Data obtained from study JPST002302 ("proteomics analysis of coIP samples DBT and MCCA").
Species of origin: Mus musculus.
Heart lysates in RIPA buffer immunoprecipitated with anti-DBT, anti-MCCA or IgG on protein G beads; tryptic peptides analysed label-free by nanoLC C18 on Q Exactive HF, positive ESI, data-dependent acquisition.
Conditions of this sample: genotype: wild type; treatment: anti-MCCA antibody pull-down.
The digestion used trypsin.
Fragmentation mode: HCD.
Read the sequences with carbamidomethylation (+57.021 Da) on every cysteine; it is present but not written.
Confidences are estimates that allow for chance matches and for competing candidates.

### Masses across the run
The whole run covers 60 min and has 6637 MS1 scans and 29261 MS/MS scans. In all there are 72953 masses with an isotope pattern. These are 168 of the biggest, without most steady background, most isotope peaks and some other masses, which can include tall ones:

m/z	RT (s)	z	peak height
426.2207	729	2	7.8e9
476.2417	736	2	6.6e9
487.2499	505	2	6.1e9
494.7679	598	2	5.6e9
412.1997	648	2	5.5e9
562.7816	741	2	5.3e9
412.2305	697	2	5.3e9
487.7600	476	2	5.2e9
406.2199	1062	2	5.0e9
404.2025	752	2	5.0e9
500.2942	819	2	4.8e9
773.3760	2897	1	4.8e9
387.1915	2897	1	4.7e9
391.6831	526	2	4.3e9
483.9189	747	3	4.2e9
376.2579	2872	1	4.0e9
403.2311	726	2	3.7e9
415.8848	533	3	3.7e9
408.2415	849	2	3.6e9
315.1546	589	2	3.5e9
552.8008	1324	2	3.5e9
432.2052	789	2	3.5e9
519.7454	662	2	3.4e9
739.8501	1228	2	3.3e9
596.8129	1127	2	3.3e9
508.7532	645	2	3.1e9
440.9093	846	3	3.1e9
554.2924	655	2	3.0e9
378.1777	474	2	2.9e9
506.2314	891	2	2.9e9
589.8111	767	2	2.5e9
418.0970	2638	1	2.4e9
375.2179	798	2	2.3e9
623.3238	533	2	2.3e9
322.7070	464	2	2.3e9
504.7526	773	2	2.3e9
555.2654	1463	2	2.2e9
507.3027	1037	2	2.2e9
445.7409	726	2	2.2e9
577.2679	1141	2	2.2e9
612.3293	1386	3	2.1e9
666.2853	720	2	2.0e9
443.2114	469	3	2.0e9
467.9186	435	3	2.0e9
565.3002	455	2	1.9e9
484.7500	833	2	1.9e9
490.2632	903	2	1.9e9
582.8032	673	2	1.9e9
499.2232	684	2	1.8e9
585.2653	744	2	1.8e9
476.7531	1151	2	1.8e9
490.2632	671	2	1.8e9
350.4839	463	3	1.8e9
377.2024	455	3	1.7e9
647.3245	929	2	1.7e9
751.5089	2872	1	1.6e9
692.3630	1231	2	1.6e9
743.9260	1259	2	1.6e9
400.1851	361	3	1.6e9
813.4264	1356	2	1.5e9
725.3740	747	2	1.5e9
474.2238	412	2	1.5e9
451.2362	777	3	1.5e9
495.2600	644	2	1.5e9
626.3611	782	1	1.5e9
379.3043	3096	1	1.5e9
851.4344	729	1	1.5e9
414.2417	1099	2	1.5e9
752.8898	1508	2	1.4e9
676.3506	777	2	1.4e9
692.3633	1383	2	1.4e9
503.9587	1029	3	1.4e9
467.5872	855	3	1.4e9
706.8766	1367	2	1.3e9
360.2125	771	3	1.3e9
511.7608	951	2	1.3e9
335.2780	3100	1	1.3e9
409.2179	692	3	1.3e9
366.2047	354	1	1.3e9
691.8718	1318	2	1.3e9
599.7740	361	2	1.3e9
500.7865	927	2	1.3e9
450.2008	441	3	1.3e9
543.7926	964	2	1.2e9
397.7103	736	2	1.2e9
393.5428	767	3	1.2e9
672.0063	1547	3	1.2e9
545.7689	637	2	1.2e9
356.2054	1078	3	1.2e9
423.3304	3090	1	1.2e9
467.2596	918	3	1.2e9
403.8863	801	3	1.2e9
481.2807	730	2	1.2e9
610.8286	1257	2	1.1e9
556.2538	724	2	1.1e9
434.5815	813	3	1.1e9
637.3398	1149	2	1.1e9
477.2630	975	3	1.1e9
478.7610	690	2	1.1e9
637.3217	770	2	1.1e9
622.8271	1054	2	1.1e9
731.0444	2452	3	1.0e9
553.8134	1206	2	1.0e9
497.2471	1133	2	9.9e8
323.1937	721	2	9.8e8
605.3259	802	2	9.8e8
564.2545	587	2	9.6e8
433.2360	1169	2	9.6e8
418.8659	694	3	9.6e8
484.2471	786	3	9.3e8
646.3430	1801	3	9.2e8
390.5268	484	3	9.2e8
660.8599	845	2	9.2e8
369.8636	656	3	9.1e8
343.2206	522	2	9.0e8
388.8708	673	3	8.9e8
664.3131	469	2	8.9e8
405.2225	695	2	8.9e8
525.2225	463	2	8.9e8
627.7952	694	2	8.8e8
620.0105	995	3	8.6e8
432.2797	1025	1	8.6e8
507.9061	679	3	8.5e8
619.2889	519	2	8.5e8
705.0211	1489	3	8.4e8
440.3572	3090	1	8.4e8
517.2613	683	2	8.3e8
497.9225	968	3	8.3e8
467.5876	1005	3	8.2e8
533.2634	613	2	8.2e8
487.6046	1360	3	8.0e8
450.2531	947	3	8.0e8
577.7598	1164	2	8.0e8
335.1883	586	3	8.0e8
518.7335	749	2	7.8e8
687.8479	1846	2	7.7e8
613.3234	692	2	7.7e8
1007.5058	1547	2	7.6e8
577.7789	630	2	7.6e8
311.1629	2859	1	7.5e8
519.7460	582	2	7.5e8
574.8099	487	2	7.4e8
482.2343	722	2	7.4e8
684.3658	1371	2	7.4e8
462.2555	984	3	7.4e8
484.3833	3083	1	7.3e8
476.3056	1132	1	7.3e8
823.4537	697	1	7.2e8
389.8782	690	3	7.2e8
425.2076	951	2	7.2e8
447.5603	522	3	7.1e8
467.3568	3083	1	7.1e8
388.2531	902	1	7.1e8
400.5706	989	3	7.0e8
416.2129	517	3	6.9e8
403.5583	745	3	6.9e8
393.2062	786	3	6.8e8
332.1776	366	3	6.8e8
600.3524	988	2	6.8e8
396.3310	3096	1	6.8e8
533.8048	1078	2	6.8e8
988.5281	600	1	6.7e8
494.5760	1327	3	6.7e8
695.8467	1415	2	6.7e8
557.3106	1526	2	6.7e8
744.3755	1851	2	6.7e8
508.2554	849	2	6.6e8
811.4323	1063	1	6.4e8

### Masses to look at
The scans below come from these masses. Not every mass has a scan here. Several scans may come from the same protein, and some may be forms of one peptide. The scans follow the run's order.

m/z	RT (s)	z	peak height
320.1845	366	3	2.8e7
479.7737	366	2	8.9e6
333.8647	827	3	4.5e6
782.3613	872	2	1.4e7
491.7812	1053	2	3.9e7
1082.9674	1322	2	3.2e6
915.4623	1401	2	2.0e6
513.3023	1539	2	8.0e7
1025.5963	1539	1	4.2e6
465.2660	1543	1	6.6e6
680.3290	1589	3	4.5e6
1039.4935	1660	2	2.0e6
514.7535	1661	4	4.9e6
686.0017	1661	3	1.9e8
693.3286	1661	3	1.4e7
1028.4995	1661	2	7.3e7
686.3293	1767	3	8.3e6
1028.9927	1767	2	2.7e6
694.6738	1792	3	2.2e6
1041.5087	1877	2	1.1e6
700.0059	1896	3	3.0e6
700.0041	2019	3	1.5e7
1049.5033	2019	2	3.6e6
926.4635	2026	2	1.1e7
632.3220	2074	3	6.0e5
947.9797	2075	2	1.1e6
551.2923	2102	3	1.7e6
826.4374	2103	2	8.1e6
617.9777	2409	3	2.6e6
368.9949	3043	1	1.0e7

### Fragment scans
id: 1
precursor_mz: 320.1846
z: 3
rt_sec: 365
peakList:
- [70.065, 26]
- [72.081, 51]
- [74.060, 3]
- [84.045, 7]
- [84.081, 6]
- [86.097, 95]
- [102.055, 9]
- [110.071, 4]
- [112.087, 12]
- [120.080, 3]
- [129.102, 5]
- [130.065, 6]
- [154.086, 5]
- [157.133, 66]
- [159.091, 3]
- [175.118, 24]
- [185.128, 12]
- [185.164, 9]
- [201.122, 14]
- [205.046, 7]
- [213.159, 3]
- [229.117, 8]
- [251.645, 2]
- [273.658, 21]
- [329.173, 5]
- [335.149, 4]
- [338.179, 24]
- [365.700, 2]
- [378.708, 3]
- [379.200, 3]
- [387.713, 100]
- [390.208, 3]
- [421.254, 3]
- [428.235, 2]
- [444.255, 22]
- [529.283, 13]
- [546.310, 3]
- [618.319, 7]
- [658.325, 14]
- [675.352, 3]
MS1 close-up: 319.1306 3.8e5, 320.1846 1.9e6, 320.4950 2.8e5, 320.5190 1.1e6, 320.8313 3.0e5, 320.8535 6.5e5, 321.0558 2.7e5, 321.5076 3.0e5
Best match: ALVETNRR (confidence 99%)
Interpreted peaks:
y1 175.118
y4 546.310
y4 2+ 273.658
y5 675.352
y5 2+ 338.179
y6 2+ 387.713
y7 2+ 444.255
b2 185.128
y3-NH3 428.235
y4-NH3 529.283
y5-NH3 658.325
y5-H2O 2+ 329.173
y6-H2O 2+ 378.708
y6-NH3 2+ 379.200
a2 157.133
internal-LV-CO 185.164
internal-VE-CO 201.122
internal-LV 213.159
internal-VE 229.117
immonium V 72.081
immonium T 74.060
immonium E-H2O 84.045
immonium L/I 86.097
immonium E 102.055
immonium R-NH3 112.087

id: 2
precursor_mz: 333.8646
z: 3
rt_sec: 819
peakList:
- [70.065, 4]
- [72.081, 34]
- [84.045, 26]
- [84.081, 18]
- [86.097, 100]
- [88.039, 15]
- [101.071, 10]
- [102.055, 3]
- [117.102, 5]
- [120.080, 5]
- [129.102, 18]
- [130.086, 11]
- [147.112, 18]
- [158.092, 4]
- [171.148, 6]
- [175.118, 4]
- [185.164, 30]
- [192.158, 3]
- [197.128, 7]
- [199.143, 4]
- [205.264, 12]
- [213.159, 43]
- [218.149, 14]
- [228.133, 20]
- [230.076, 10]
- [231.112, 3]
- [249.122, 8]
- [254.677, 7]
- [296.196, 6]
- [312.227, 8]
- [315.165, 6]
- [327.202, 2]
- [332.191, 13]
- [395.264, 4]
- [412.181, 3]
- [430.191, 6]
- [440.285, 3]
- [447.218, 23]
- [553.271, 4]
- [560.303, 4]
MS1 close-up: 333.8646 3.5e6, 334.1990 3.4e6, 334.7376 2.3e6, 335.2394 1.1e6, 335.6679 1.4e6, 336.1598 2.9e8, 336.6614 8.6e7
Best match: LVVQIDNAK (confidence 99%)
Interpreted peaks:
y1 147.112
y2 218.149
y3 332.191
y4 447.218
y5 560.303
b2 213.159
b3 312.227
b4 440.285
y1-H2O 129.102
y1-NH3 130.086
y3-NH3 315.165
y4-NH3 430.191
a2 185.164
internal-VV-CO 171.148
internal-VV 199.143
internal-VQ 228.133
internal-DN 230.076
internal-VVQ 327.202
immonium V 72.081
immonium Q-NH3 84.045
immonium K-NH3 84.081
immonium L/I 86.097
immonium D 88.039
immonium Q 101.071

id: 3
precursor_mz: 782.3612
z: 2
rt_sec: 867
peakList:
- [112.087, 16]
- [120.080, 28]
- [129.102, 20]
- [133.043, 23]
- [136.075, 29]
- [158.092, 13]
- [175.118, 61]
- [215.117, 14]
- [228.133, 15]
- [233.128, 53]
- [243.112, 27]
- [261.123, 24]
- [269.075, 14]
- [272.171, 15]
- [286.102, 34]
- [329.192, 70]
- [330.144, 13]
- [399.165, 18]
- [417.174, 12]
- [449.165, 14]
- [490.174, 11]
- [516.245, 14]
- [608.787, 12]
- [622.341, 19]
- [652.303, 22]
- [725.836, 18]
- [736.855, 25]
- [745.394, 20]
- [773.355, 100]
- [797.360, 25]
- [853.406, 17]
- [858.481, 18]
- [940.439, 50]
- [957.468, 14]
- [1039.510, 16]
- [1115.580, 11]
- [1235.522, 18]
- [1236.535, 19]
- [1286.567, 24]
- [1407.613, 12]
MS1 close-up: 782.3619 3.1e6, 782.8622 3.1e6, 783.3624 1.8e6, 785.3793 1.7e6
Best match: (ac)-AFSCVSACGPRPGR (confidence 40%)
Interpreted peaks:
y1 175.118
y3 329.192
y9 957.468
y11 2+ 608.787
y12 2+ 652.303
y13 2+ 725.836
b2 261.123
b11 1235.522
y1-NH3 158.092
y6-NH3 622.341
y8-NH3 853.406
y9-NH3 940.439
y10-NH3 1039.510
y12-NH3 1286.567
b2-H2O 243.112
b3-H2O 330.144
b4-H2O 490.174
a2 233.128
precursor-H2O 2+ 773.355
immonium R-NH3 112.087
immonium F 120.080
immonium C(cam) 133.043
b11 isotope 1236.535

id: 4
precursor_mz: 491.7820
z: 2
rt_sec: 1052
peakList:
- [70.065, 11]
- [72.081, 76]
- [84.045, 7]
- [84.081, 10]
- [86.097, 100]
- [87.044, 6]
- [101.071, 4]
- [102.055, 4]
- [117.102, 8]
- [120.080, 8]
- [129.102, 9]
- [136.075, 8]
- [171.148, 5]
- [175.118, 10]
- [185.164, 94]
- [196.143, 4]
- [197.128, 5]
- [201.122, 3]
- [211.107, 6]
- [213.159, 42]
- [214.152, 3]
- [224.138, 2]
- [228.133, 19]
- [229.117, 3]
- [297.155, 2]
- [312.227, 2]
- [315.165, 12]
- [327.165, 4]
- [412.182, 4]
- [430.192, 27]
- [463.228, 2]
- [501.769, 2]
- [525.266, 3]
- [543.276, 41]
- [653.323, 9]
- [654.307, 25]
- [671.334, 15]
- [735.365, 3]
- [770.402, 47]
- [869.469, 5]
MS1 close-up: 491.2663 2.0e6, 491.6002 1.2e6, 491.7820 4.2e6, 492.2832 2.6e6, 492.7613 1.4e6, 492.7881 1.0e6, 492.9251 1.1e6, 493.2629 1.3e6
Compared with scan 2, the neutral mass is about 17.02 Da lighter. Recurring here: that scan's b2 and b3. Moved by the same mass: scan 2's y3 to 315.165, y4 to 430.192, y5 to 543.276.
Best match: LVVQIDN(-nh3)AK (confidence 70%)
Interpreted peaks:
y3 315.165
y4 430.192
y5 543.276
y6 671.334
y7 770.402
y8 869.469
b2 213.159
b3 312.227
y1-H2O 129.102
y2-NH3 201.122
y3-H2O 297.155
y4-H2O 412.182
y5-H2O 525.266
y6-H2O 653.323
y6-NH3 654.307
y6-H2O 2+ 327.165
a2 185.164
internal-VQ 228.133
internal-ID 229.117
immonium V 72.081
immonium Q-NH3 84.045
immonium K-NH3 84.081
immonium L/I 86.097
immonium Q 101.071

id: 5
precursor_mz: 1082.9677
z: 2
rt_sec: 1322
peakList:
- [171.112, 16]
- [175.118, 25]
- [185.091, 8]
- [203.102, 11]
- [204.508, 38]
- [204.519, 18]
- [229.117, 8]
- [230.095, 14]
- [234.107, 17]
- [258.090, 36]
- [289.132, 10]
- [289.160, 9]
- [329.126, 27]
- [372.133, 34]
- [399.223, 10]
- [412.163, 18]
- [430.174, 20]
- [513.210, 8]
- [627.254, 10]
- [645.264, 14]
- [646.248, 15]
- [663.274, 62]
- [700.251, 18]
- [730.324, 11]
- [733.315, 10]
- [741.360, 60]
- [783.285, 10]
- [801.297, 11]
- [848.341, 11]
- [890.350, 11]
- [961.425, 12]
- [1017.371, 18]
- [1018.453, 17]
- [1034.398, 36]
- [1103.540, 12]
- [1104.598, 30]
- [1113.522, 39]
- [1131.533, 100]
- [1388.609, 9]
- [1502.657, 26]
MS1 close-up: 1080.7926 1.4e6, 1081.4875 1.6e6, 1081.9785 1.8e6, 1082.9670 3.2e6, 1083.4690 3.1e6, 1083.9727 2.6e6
Best match: GLLDSEDCKLPCNPCATTN (confidence 99%)
Interpreted peaks:
y2 234.107
y6 663.274
y9 1034.398
b2 171.112
b4 399.223
b7 730.324
b8 890.350
b9 1018.453
b10 1131.533
b12 1388.609
b13 1502.657
y6-H2O 645.264
y6-NH3 646.248
y9-NH3 1017.371
b10-H2O 1113.522
a10 1103.540
internal-TT-H2O 185.091
internal-TT 203.102
internal-LD 229.117
internal-PC-CO 230.095
internal-PC 258.090
internal-CK 289.132
internal-PCA 329.126
internal-PCN 372.133
internal-PCAT 430.174
internal-PCNPCA 700.251

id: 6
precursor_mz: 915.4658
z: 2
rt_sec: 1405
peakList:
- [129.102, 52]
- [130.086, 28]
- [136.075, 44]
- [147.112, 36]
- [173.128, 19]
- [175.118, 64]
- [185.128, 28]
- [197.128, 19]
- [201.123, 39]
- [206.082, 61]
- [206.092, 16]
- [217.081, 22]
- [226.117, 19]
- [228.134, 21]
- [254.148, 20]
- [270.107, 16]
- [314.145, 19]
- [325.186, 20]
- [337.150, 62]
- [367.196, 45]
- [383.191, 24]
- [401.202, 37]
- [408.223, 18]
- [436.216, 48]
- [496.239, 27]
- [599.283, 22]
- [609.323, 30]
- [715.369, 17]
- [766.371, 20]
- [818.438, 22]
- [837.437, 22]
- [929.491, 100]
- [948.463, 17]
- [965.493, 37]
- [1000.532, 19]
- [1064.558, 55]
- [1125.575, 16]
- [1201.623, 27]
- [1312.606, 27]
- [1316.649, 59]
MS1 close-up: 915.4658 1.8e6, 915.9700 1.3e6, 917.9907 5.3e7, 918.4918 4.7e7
Best match: LASELDHVQEVLEGYK (confidence 99%)
Interpreted peaks:
y1 147.112
y3 367.196
y4 496.239
y5 609.323
y7 837.437
y8 965.493
y9 1064.558
y10 1201.623
y11 1316.649
y12 2+ 715.369
b2 185.128
b4 401.202
b7 766.371
y1-H2O 129.102
y1-NH3 130.086
y8-NH3 948.463
b3-H2O 254.148
b4-H2O 383.191
internal-SE 217.081
internal-VQ 228.134
immonium Y 136.075

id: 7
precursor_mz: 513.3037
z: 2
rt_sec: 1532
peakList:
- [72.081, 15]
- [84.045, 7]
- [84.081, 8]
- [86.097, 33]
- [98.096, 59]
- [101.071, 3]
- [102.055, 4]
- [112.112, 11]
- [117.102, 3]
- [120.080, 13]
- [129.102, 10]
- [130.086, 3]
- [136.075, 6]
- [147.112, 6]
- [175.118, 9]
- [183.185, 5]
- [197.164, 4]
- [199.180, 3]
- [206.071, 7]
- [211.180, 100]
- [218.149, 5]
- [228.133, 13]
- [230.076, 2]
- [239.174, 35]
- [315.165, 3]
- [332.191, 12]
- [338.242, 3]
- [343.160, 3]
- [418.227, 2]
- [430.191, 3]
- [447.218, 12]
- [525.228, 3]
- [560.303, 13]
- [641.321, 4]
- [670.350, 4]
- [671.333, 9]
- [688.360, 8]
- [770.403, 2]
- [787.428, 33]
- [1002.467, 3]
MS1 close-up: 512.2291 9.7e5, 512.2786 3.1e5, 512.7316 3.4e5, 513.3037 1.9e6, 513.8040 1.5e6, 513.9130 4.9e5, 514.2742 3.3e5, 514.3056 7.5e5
Compared with scan 2, the neutral mass is about 26.02 Da heavier. Recurring here: that scan's y1, y2, y3, y4 and y5. Moved by the same mass: scan 2's b2 to 239.174, b3 to 338.242.
Best match: (+26)-LVVQIDNAK (confidence 85%)
Interpreted peaks:
y1 147.112
y2 218.149
y3 332.191
y4 447.218
y5 560.303
y6 688.360
y7 787.428
b2 239.174
b3 338.242
y1-H2O 129.102
y1-NH3 130.086
y3-NH3 315.165
y4-NH3 430.191
y6-H2O 670.350
y6-NH3 671.333
y7-NH3 770.403
a1 112.112
a2 211.180
internal-VQ 228.133
internal-DN 230.076
internal-IDN 343.160
immonium V 72.081
immonium Q-NH3 84.045
immonium K-NH3 84.081
immonium L/I 86.097
immonium Q 101.071

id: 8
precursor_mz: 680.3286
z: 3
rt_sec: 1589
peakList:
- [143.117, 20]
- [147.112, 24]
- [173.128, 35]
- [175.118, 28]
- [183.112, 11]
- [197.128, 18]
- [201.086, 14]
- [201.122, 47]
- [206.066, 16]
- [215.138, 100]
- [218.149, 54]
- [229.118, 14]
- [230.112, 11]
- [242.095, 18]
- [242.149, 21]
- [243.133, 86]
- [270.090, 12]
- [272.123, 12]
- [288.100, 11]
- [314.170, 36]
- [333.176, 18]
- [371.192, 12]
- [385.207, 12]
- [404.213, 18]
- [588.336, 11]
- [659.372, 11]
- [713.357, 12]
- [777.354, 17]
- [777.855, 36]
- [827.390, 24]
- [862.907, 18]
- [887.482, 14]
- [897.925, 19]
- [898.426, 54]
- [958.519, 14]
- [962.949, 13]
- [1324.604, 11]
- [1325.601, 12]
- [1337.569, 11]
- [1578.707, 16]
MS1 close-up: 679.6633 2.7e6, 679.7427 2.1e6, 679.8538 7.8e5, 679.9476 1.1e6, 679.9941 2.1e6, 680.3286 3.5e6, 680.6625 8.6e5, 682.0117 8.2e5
Best match: LEAAVAEAEQQGEAALN(-nh3)DAR (confidence 35%)
Interpreted peaks:
y1 175.118
y7 713.357
b2 243.133
b3 314.170
b4 385.207
a2 215.138
internal-AAV 242.149
internal-EAA 272.123
internal-EAAV 371.192

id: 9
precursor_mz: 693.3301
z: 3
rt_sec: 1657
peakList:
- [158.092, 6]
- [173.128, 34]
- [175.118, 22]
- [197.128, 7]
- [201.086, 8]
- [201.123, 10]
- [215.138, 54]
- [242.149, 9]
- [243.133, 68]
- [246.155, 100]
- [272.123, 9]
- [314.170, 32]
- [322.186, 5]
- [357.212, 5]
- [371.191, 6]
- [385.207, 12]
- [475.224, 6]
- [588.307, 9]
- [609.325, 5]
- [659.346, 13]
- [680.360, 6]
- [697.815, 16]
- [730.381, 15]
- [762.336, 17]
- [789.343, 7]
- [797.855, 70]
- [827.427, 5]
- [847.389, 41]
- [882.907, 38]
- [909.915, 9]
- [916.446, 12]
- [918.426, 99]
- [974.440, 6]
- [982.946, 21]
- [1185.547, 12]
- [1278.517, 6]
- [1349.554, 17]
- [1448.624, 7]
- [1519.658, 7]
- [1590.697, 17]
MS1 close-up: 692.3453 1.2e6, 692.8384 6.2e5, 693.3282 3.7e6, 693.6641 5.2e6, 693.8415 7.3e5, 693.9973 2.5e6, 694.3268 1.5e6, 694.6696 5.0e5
Best match: LEAAVAEAEQQGEAALNDAR and a sodium ion in place of a proton (+21.982 Da), position not fixed by the fragments (confidence 90%)
Interpreted peaks:
y1 175.118
y2 246.155
y4 475.224
y5 588.307
y6 659.346
y7 730.381
y9 916.446
y13 2+ 697.815
y14 2+ 762.336
y15 2+ 797.855
y16 2+ 847.389
y17 2+ 882.907
y18 2+ 918.426
y19 2+ 982.946
b2 243.133
b3 314.170
b4 385.207
y1-NH3 158.092
y15-NH3 2+ 789.343
y18-NH3 2+ 909.915
y19-NH3 2+ 974.440
a2 215.138
a4 357.212
internal-EA 201.086
internal-AAV 242.149
internal-EAA 272.123
internal-EAAV 371.191

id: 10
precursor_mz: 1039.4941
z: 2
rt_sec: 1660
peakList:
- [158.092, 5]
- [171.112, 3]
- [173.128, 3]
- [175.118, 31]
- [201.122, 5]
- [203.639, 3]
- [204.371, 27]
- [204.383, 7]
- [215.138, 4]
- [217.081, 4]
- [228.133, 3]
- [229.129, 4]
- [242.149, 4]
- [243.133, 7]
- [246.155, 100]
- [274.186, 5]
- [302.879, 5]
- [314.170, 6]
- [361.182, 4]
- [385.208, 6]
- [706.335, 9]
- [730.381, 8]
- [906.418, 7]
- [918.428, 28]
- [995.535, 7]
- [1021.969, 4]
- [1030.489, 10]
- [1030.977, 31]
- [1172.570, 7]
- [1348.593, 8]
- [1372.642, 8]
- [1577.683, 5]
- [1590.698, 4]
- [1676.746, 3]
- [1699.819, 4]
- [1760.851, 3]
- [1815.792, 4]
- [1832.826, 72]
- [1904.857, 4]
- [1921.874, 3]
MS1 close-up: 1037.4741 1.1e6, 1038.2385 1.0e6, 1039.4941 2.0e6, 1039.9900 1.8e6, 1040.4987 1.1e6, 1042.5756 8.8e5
Best match: LEAAVAEAEQQGEAALNDAR and a sodium ion in place of a proton (+21.982 Da), position not fixed by the fragments (confidence 40%)
Interpreted peaks:
y1 175.118
y2 246.155
y3 361.182
y7 730.381
y11 1172.570
y13 1372.642
y18 2+ 918.428
b2 243.133
b3 314.170
b4 385.208
b7 706.335
b9 906.418
b13 1348.593
b18 1832.826
y1-NH3 158.092
y2-NH3 229.129
y15-NH3 1577.683
y16-NH3 1676.746
b18-NH3 1815.792
a2 215.138
precursor-H2O 2+ 1030.489
precursor-NH3 2+ 1030.977
internal-AV 171.112
internal-LN 228.133
internal-AAV 242.149

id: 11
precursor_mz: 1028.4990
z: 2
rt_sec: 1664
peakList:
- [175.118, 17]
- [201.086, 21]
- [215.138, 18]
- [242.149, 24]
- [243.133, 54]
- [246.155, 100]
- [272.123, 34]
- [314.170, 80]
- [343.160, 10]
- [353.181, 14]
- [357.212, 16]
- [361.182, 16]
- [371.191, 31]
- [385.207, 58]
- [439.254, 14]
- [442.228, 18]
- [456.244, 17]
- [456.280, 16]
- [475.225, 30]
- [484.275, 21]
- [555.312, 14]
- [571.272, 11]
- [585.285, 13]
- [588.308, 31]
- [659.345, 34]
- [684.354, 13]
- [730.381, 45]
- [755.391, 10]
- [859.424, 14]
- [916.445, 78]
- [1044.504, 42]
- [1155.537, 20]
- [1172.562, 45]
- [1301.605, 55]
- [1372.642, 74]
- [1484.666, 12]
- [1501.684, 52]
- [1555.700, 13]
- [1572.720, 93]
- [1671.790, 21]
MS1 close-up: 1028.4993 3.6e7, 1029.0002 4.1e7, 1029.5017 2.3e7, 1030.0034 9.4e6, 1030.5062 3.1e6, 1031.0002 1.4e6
Compared with scan 9, this peptide measures about 21.99 Da lighter. Shared peaks include scan 9's b4, y1, y2, y4, y5, y6, y7 and y9.
Best match: LEAAVAEAEQQGEAALNDAR (confidence 99%)
Interpreted peaks:
y1 175.118
y2 246.155
y3 361.182
y4 475.225
y5 588.308
y6 659.345
y7 730.381
y8 859.424
y9 916.445
y10 1044.504
y11 1172.562
y12 1301.605
y13 1372.642
y14 1501.684
y15 1572.720
y16 1671.790
b2 243.133
b3 314.170
b4 385.207
b5 484.275
b6 555.312
b7 684.354
b8 755.391
y11-NH3 1155.537
y14-NH3 1484.666
y15-NH3 1555.700
a2 215.138
a4 357.212
a5 456.280
internal-EA 201.086
internal-AAV 242.149
internal-EAA 272.123
internal-LND 343.160
internal-EAAV 371.191

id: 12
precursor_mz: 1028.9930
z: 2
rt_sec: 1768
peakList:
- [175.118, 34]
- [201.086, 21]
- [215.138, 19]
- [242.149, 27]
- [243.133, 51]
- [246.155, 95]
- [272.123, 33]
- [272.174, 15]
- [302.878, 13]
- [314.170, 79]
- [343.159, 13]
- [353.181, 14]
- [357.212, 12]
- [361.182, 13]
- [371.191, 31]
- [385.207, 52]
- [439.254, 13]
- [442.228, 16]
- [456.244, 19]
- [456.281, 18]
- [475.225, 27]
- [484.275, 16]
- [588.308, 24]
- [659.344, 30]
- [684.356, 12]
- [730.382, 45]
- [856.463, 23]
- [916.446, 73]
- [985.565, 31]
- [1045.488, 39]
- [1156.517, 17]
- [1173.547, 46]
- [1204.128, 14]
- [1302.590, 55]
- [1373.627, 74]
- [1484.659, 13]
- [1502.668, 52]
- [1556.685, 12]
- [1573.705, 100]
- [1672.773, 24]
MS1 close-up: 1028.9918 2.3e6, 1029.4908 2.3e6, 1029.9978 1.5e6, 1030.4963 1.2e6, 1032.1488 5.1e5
Compared with scan 11, the neutral mass is about 0.99 Da heavier. Recurring here: that scan's y1, y2, y3, y4, y5, y6, y7 and y9. Shifted by that mass: scan 11's y10 to 1045.488, y11 to 1173.547, y12 to 1302.590, y13 to 1373.627, y14 to 1502.668.
Best match: LEAAVAEAEQQ(deam)GEAALNDAR (confidence 99%)
Interpreted peaks:
y1 175.118
y2 246.155
y3 361.182
y4 475.225
y5 588.308
y6 659.344
y7 730.382
y9 916.446
y10 1045.488
y11 1173.547
y12 1302.590
y13 1373.627
y14 1502.668
y15 1573.705
y16 1672.773
b2 243.133
b3 314.170
b4 385.207
b5 484.275
b7 684.356
y11-NH3 1156.517
y14-H2O 1484.659
y15-NH3 1556.685
a2 215.138
a4 357.212
a5 456.281
internal-EA 201.086
internal-AAV 242.149
internal-EAA 272.123
internal-LND 343.159
internal-EAAV 371.191

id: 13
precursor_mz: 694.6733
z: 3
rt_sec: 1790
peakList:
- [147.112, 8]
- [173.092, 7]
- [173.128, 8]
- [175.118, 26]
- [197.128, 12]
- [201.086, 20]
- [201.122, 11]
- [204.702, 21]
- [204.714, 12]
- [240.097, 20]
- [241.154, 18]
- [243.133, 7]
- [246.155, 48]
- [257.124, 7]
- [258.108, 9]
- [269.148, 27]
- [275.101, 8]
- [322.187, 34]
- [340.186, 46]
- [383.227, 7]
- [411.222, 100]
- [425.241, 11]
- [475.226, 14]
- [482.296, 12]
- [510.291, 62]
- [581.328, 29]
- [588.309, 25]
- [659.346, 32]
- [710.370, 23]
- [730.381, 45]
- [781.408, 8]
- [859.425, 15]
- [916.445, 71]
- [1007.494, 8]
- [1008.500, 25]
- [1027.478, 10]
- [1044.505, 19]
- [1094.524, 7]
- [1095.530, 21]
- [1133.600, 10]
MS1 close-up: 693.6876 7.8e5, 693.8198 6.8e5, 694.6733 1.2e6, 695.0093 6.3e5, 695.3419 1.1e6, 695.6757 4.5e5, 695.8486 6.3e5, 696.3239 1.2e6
Relative to scan 11, the neutral mass is about 26.01 Da heavier. The peaks in common include that scan's y2, y4, y5, y6, y7, y8, y9 and y10. Moved by the same mass: that scan's b2 to 269.148, b3 to 340.186, b4 to 411.222, b5 to 510.291, b6 to 581.328.
Best match: (+26)-LEAAVAEAEQQGEAALNDAR (confidence 90%)
Interpreted peaks:
y1 175.118
y2 246.155
y4 475.226
y5 588.309
y6 659.346
y7 730.381
y8 859.425
y9 916.445
y10 1044.505
b2 269.148
b3 340.186
b4 411.222
b5 510.291
b6 581.328
b7 710.370
b8 781.408
y10-NH3 1027.478
a2 241.154
a4 383.227
a5 482.296
internal-EA-CO 173.092
internal-EA 201.086
internal-EQ-H2O 240.097
internal-QQ 257.124
internal-EQ 258.108

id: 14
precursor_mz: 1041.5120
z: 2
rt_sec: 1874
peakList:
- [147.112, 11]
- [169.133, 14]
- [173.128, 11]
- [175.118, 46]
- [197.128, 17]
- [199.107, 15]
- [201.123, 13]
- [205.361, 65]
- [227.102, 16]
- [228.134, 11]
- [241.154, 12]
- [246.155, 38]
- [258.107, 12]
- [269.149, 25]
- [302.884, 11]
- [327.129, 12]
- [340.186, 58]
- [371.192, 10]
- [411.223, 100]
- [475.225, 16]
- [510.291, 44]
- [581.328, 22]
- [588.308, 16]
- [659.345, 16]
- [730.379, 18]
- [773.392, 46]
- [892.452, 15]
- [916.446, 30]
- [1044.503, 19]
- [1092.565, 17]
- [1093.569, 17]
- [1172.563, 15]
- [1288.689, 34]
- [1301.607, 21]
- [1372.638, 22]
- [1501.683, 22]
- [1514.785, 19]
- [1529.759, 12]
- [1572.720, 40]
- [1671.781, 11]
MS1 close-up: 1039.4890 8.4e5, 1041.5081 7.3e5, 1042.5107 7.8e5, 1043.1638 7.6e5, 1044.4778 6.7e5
Same neutral mass as scan 13, at another charge. Shared peaks include that scan's y1, y2, y4, y5, y6, y7, y9 and y10.
Best match: (+26)-LEAAVAEAEQQGEAALNDAR (confidence 90%)
Interpreted peaks:
y1 175.118
y2 246.155
y4 475.225
y5 588.308
y6 659.345
y7 730.379
y9 916.446
y10 1044.503
y11 1172.563
y12 1301.607
y13 1372.638
y14 1501.683
y15 1572.720
y16 1671.781
b2 269.149
b3 340.186
b4 411.223
b5 510.291
b6 581.328
a2 241.154
internal-LN 228.134
internal-EQ 258.107
internal-EAAV 371.192

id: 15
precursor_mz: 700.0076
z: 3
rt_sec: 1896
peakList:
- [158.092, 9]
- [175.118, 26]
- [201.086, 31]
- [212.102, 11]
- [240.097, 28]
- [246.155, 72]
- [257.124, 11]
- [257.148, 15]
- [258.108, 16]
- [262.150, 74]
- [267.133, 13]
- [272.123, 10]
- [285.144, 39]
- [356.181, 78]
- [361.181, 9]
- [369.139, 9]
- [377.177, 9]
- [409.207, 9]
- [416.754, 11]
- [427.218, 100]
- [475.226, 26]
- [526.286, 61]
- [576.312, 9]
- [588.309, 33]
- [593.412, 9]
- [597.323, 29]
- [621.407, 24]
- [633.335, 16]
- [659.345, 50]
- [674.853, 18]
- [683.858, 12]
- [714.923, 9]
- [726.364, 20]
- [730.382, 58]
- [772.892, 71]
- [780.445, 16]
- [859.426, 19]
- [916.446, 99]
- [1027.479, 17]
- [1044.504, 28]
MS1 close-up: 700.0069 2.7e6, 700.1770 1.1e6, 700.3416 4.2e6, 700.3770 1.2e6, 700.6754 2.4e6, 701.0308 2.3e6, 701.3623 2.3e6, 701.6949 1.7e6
Compared with scan 11, this peptide measures about 42.02 Da heavier. Recurring here: scan 11's y3, y4, y5, y6, y7, y8, y9 and y10. Shifted by that mass: scan 11's b2 to 285.144, b3 to 356.181, b4 to 427.218, b5 to 526.286, b6 to 597.323.
Best match: (ac)-LEAAVAEAEQQGEAALNDAR (confidence 90%)
Interpreted peaks:
y1 175.118
y2 246.155
y3 361.181
y4 475.226
y5 588.309
y6 659.345
y7 730.382
y8 859.426
y9 916.446
y10 1044.504
b2 285.144
b3 356.181
b4 427.218
b5 526.286
b6 597.323
b7 726.364
y1-NH3 158.092
y10-NH3 1027.479
b2-H2O 267.133
b4-H2O 409.207
a2 257.148
internal-EA 201.086
internal-EQ-H2O 240.097
internal-QQ 257.124
internal-EQ 258.108
internal-EAA 272.123

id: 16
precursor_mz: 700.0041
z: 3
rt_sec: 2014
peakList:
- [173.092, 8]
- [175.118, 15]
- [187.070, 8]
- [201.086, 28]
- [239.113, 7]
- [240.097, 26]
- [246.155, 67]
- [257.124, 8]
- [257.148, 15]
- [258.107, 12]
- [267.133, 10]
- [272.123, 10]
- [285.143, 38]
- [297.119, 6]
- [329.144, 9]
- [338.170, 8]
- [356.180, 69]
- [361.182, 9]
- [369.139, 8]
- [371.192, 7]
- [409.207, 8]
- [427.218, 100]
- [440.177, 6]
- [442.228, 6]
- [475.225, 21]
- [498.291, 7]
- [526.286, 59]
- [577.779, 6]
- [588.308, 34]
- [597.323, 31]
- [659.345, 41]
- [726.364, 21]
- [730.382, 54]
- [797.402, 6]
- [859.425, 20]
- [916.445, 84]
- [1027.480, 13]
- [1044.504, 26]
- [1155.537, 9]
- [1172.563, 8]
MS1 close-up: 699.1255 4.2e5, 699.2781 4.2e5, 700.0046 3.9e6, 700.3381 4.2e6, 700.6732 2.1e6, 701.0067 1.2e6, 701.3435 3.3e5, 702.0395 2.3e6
The same precursor as scan 15, but 2 min later. Shared peaks include scan 15's y3, y4, y5, y6, y7, y8, y9 and y10.
Best match: (ac)-LEAAVAEAEQQGEAALNDAR (confidence 90%)
Interpreted peaks:
y1 175.118
y2 246.155
y3 361.182
y4 475.225
y5 588.308
y6 659.345
y7 730.382
y8 859.425
y9 916.445
y10 1044.504
y11 1172.563
b2 285.143
b3 356.180
b4 427.218
b5 526.286
b6 597.323
b7 726.364
b8 797.402
y10-NH3 1027.480
y11-NH3 1155.537
y11-H2O 2+ 577.779
b2-H2O 267.133
b3-H2O 338.170
b4-H2O 409.207
a2 257.148
a5 498.291
internal-EA-CO 173.092
internal-GE 187.070
internal-EA 201.086
internal-EQ-H2O 240.097
internal-QQ 257.124
internal-EQ 258.107
internal-EAA 272.123
internal-AEQ 329.144
internal-EAAV 371.192

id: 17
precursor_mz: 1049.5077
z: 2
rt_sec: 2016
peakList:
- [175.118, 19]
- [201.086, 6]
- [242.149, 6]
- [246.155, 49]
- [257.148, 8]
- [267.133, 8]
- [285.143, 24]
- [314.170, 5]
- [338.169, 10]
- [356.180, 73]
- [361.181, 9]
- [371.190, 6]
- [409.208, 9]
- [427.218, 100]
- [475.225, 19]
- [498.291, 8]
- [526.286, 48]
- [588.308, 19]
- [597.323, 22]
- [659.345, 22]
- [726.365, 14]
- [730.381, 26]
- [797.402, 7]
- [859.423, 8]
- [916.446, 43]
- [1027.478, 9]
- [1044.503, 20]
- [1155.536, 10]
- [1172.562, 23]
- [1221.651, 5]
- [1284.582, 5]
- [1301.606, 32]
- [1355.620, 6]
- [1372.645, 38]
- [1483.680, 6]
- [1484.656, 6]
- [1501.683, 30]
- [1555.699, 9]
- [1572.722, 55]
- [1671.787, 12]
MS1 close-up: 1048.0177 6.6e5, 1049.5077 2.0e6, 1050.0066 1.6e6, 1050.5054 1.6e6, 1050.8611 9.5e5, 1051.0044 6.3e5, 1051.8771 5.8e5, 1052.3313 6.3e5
The same neutral mass as scan 15, at another charge, but 2 min later. The peaks in common include that scan's y3, y4, y5, y6, y7, y8, y9 and y10.
Best match: (ac)-LEAAVAEAEQQGEAALNDAR (confidence 85%)
Interpreted peaks:
y1 175.118
y2 246.155
y3 361.181
y4 475.225
y5 588.308
y6 659.345
y7 730.381
y8 859.423
y9 916.446
y10 1044.503
y11 1172.562
y12 1301.606
y13 1372.645
y14 1501.683
y15 1572.722
y16 1671.787
b2 285.143
b3 356.180
b4 427.218
b5 526.286
b6 597.323
b7 726.365
b8 797.402
y10-NH3 1027.478
y11-NH3 1155.536
y12-NH3 1284.582
y13-NH3 1355.620
y14-H2O 1483.680
y14-NH3 1484.656
y15-NH3 1555.699
b2-H2O 267.133
b3-H2O 338.169
b4-H2O 409.208
a2 257.148
a5 498.291
internal-EA 201.086
internal-AAV 242.149
internal-EAAV 371.190

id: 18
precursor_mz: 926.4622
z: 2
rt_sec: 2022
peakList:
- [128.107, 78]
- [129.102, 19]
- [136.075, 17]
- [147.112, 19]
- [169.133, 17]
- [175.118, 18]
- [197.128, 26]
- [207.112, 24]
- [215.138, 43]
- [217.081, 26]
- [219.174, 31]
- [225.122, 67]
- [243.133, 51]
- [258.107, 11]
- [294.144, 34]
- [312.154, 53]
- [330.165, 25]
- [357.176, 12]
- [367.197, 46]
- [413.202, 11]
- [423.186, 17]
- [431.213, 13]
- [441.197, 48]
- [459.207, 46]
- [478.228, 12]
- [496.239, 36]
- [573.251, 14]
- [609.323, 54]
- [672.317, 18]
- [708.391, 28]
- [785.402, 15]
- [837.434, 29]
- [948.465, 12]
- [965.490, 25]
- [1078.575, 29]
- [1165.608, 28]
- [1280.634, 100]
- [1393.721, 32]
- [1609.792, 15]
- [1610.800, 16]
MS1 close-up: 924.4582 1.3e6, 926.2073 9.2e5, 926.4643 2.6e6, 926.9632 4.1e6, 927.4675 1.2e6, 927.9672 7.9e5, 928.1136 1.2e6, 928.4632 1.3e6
Best match: no confident match

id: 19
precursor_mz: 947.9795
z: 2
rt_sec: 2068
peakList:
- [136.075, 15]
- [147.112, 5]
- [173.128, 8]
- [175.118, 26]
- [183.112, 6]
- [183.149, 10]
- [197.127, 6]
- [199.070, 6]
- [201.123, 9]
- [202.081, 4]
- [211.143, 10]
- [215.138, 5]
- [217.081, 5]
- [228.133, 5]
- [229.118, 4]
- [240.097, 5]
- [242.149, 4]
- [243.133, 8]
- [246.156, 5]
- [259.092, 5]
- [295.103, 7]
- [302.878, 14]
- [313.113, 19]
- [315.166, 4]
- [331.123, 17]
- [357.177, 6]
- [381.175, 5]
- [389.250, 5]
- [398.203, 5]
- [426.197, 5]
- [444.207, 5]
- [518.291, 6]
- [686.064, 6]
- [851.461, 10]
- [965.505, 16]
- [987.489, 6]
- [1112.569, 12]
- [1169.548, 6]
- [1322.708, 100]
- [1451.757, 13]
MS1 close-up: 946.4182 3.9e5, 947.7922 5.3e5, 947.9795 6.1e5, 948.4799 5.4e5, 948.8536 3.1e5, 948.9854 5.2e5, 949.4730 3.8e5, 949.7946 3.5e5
Best match: ESNLEPLFNGYIETLR (confidence 99%)
Interpreted peaks:
y1 175.118
y3 389.250
y4 518.291
y7 851.461
y8 965.505
y9 1112.569
y11 1322.708
y12 1451.757
b2 217.081
b3 331.123
b4 444.207
b2-H2O 199.070
b3-H2O 313.113
b4-H2O 426.197
internal-PL-CO 183.149
internal-TL-H2O 197.127
internal-SN 202.081
internal-PL 211.143
internal-TL 215.138
internal-NL 228.133
internal-LE 243.133
internal-SNL 315.166
internal-NLE 357.177
immonium Y 136.075

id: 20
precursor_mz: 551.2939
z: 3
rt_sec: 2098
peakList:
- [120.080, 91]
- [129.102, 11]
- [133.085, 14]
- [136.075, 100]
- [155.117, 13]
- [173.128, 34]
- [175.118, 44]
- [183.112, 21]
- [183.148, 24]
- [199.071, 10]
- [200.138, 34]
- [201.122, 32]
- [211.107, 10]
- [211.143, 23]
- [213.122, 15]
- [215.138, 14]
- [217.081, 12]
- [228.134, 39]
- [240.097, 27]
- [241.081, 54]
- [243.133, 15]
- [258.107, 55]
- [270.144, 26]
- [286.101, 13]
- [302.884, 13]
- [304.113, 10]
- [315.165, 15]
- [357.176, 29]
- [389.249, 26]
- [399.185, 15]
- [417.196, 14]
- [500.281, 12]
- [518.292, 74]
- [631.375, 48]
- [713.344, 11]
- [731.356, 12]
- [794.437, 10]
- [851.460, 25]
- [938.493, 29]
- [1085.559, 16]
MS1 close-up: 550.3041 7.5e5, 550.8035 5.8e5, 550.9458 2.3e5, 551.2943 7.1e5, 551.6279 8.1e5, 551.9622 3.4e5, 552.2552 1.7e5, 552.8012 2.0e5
Best match: NLEPLFSGYIETLR (confidence 99%)
Interpreted peaks:
y1 175.118
y3 389.249
y4 518.292
y5 631.375
y6 794.437
y7 851.460
y8 938.493
y9 1085.559
b2 228.134
b3 357.176
y4-H2O 500.281
b2-NH3 211.107
a2 200.138
internal-PL-CO 183.148
internal-PL 211.143
internal-TL 215.138
internal-LE 243.133
immonium F 120.080
immonium Y 136.075

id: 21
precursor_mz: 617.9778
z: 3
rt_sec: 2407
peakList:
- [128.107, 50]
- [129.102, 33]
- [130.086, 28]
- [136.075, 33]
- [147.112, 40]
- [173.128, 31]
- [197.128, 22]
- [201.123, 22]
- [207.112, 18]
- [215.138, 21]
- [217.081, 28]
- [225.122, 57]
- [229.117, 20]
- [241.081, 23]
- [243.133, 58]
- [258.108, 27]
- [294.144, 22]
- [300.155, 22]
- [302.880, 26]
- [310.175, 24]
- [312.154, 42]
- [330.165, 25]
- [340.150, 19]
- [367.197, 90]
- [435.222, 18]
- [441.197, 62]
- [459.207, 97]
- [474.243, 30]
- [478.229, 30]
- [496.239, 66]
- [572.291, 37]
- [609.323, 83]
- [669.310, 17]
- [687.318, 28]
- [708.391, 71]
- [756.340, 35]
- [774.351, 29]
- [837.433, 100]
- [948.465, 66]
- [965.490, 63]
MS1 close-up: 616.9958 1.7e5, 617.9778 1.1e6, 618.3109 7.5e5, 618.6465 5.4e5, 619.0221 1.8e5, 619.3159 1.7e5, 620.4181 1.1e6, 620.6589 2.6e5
Best match: no confident match

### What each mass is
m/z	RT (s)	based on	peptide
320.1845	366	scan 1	ALVETNRR
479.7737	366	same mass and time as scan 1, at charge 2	ALVETNRR
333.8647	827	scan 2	LVVQIDNAK
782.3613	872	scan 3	(ac)-AFSCVSACGPRPGR (only a guess)
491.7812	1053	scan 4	LVVQIDN(-nh3)AK (uncertain)
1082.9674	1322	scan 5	GLLDSEDCKLPCNPCATTN
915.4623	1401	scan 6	LASELDHVQEVLEGYK
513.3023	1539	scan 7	(+26)-LVVQIDNAK
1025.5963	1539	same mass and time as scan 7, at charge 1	(+26)-LVVQIDNAK
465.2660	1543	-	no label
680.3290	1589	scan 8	LEAAVAEAEQQGEAALN(-nh3)DAR (only a guess)
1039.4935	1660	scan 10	LEAAVAEAEQQGEAALNDAR and a sodium ion in place of a proton (+21.982 Da), position not fixed by the fragments (only a guess)
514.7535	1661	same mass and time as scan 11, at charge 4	LEAAVAEAEQQGEAALNDAR
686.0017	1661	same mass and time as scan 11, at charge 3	LEAAVAEAEQQGEAALNDAR
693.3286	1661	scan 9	LEAAVAEAEQQGEAALNDAR with a sodium ion in place of a proton (+21.982 Da); the site is not settled
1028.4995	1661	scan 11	LEAAVAEAEQQGEAALNDAR
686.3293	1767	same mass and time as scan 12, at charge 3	LEAAVAEAEQQ(deam)GEAALNDAR
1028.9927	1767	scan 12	LEAAVAEAEQQ(deam)GEAALNDAR
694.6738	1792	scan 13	(+26)-LEAAVAEAEQQGEAALNDAR
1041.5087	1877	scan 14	(+26)-LEAAVAEAEQQGEAALNDAR
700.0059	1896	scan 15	(ac)-LEAAVAEAEQQGEAALNDAR
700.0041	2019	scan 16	(ac)-LEAAVAEAEQQGEAALNDAR
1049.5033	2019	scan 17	(ac)-LEAAVAEAEQQGEAALNDAR
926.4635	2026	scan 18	no label
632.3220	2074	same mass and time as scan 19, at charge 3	ESNLEPLFNGYIETLR
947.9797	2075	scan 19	ESNLEPLFNGYIETLR
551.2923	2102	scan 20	NLEPLFSGYIETLR
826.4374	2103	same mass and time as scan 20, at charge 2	NLEPLFSGYIETLR
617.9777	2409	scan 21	no label
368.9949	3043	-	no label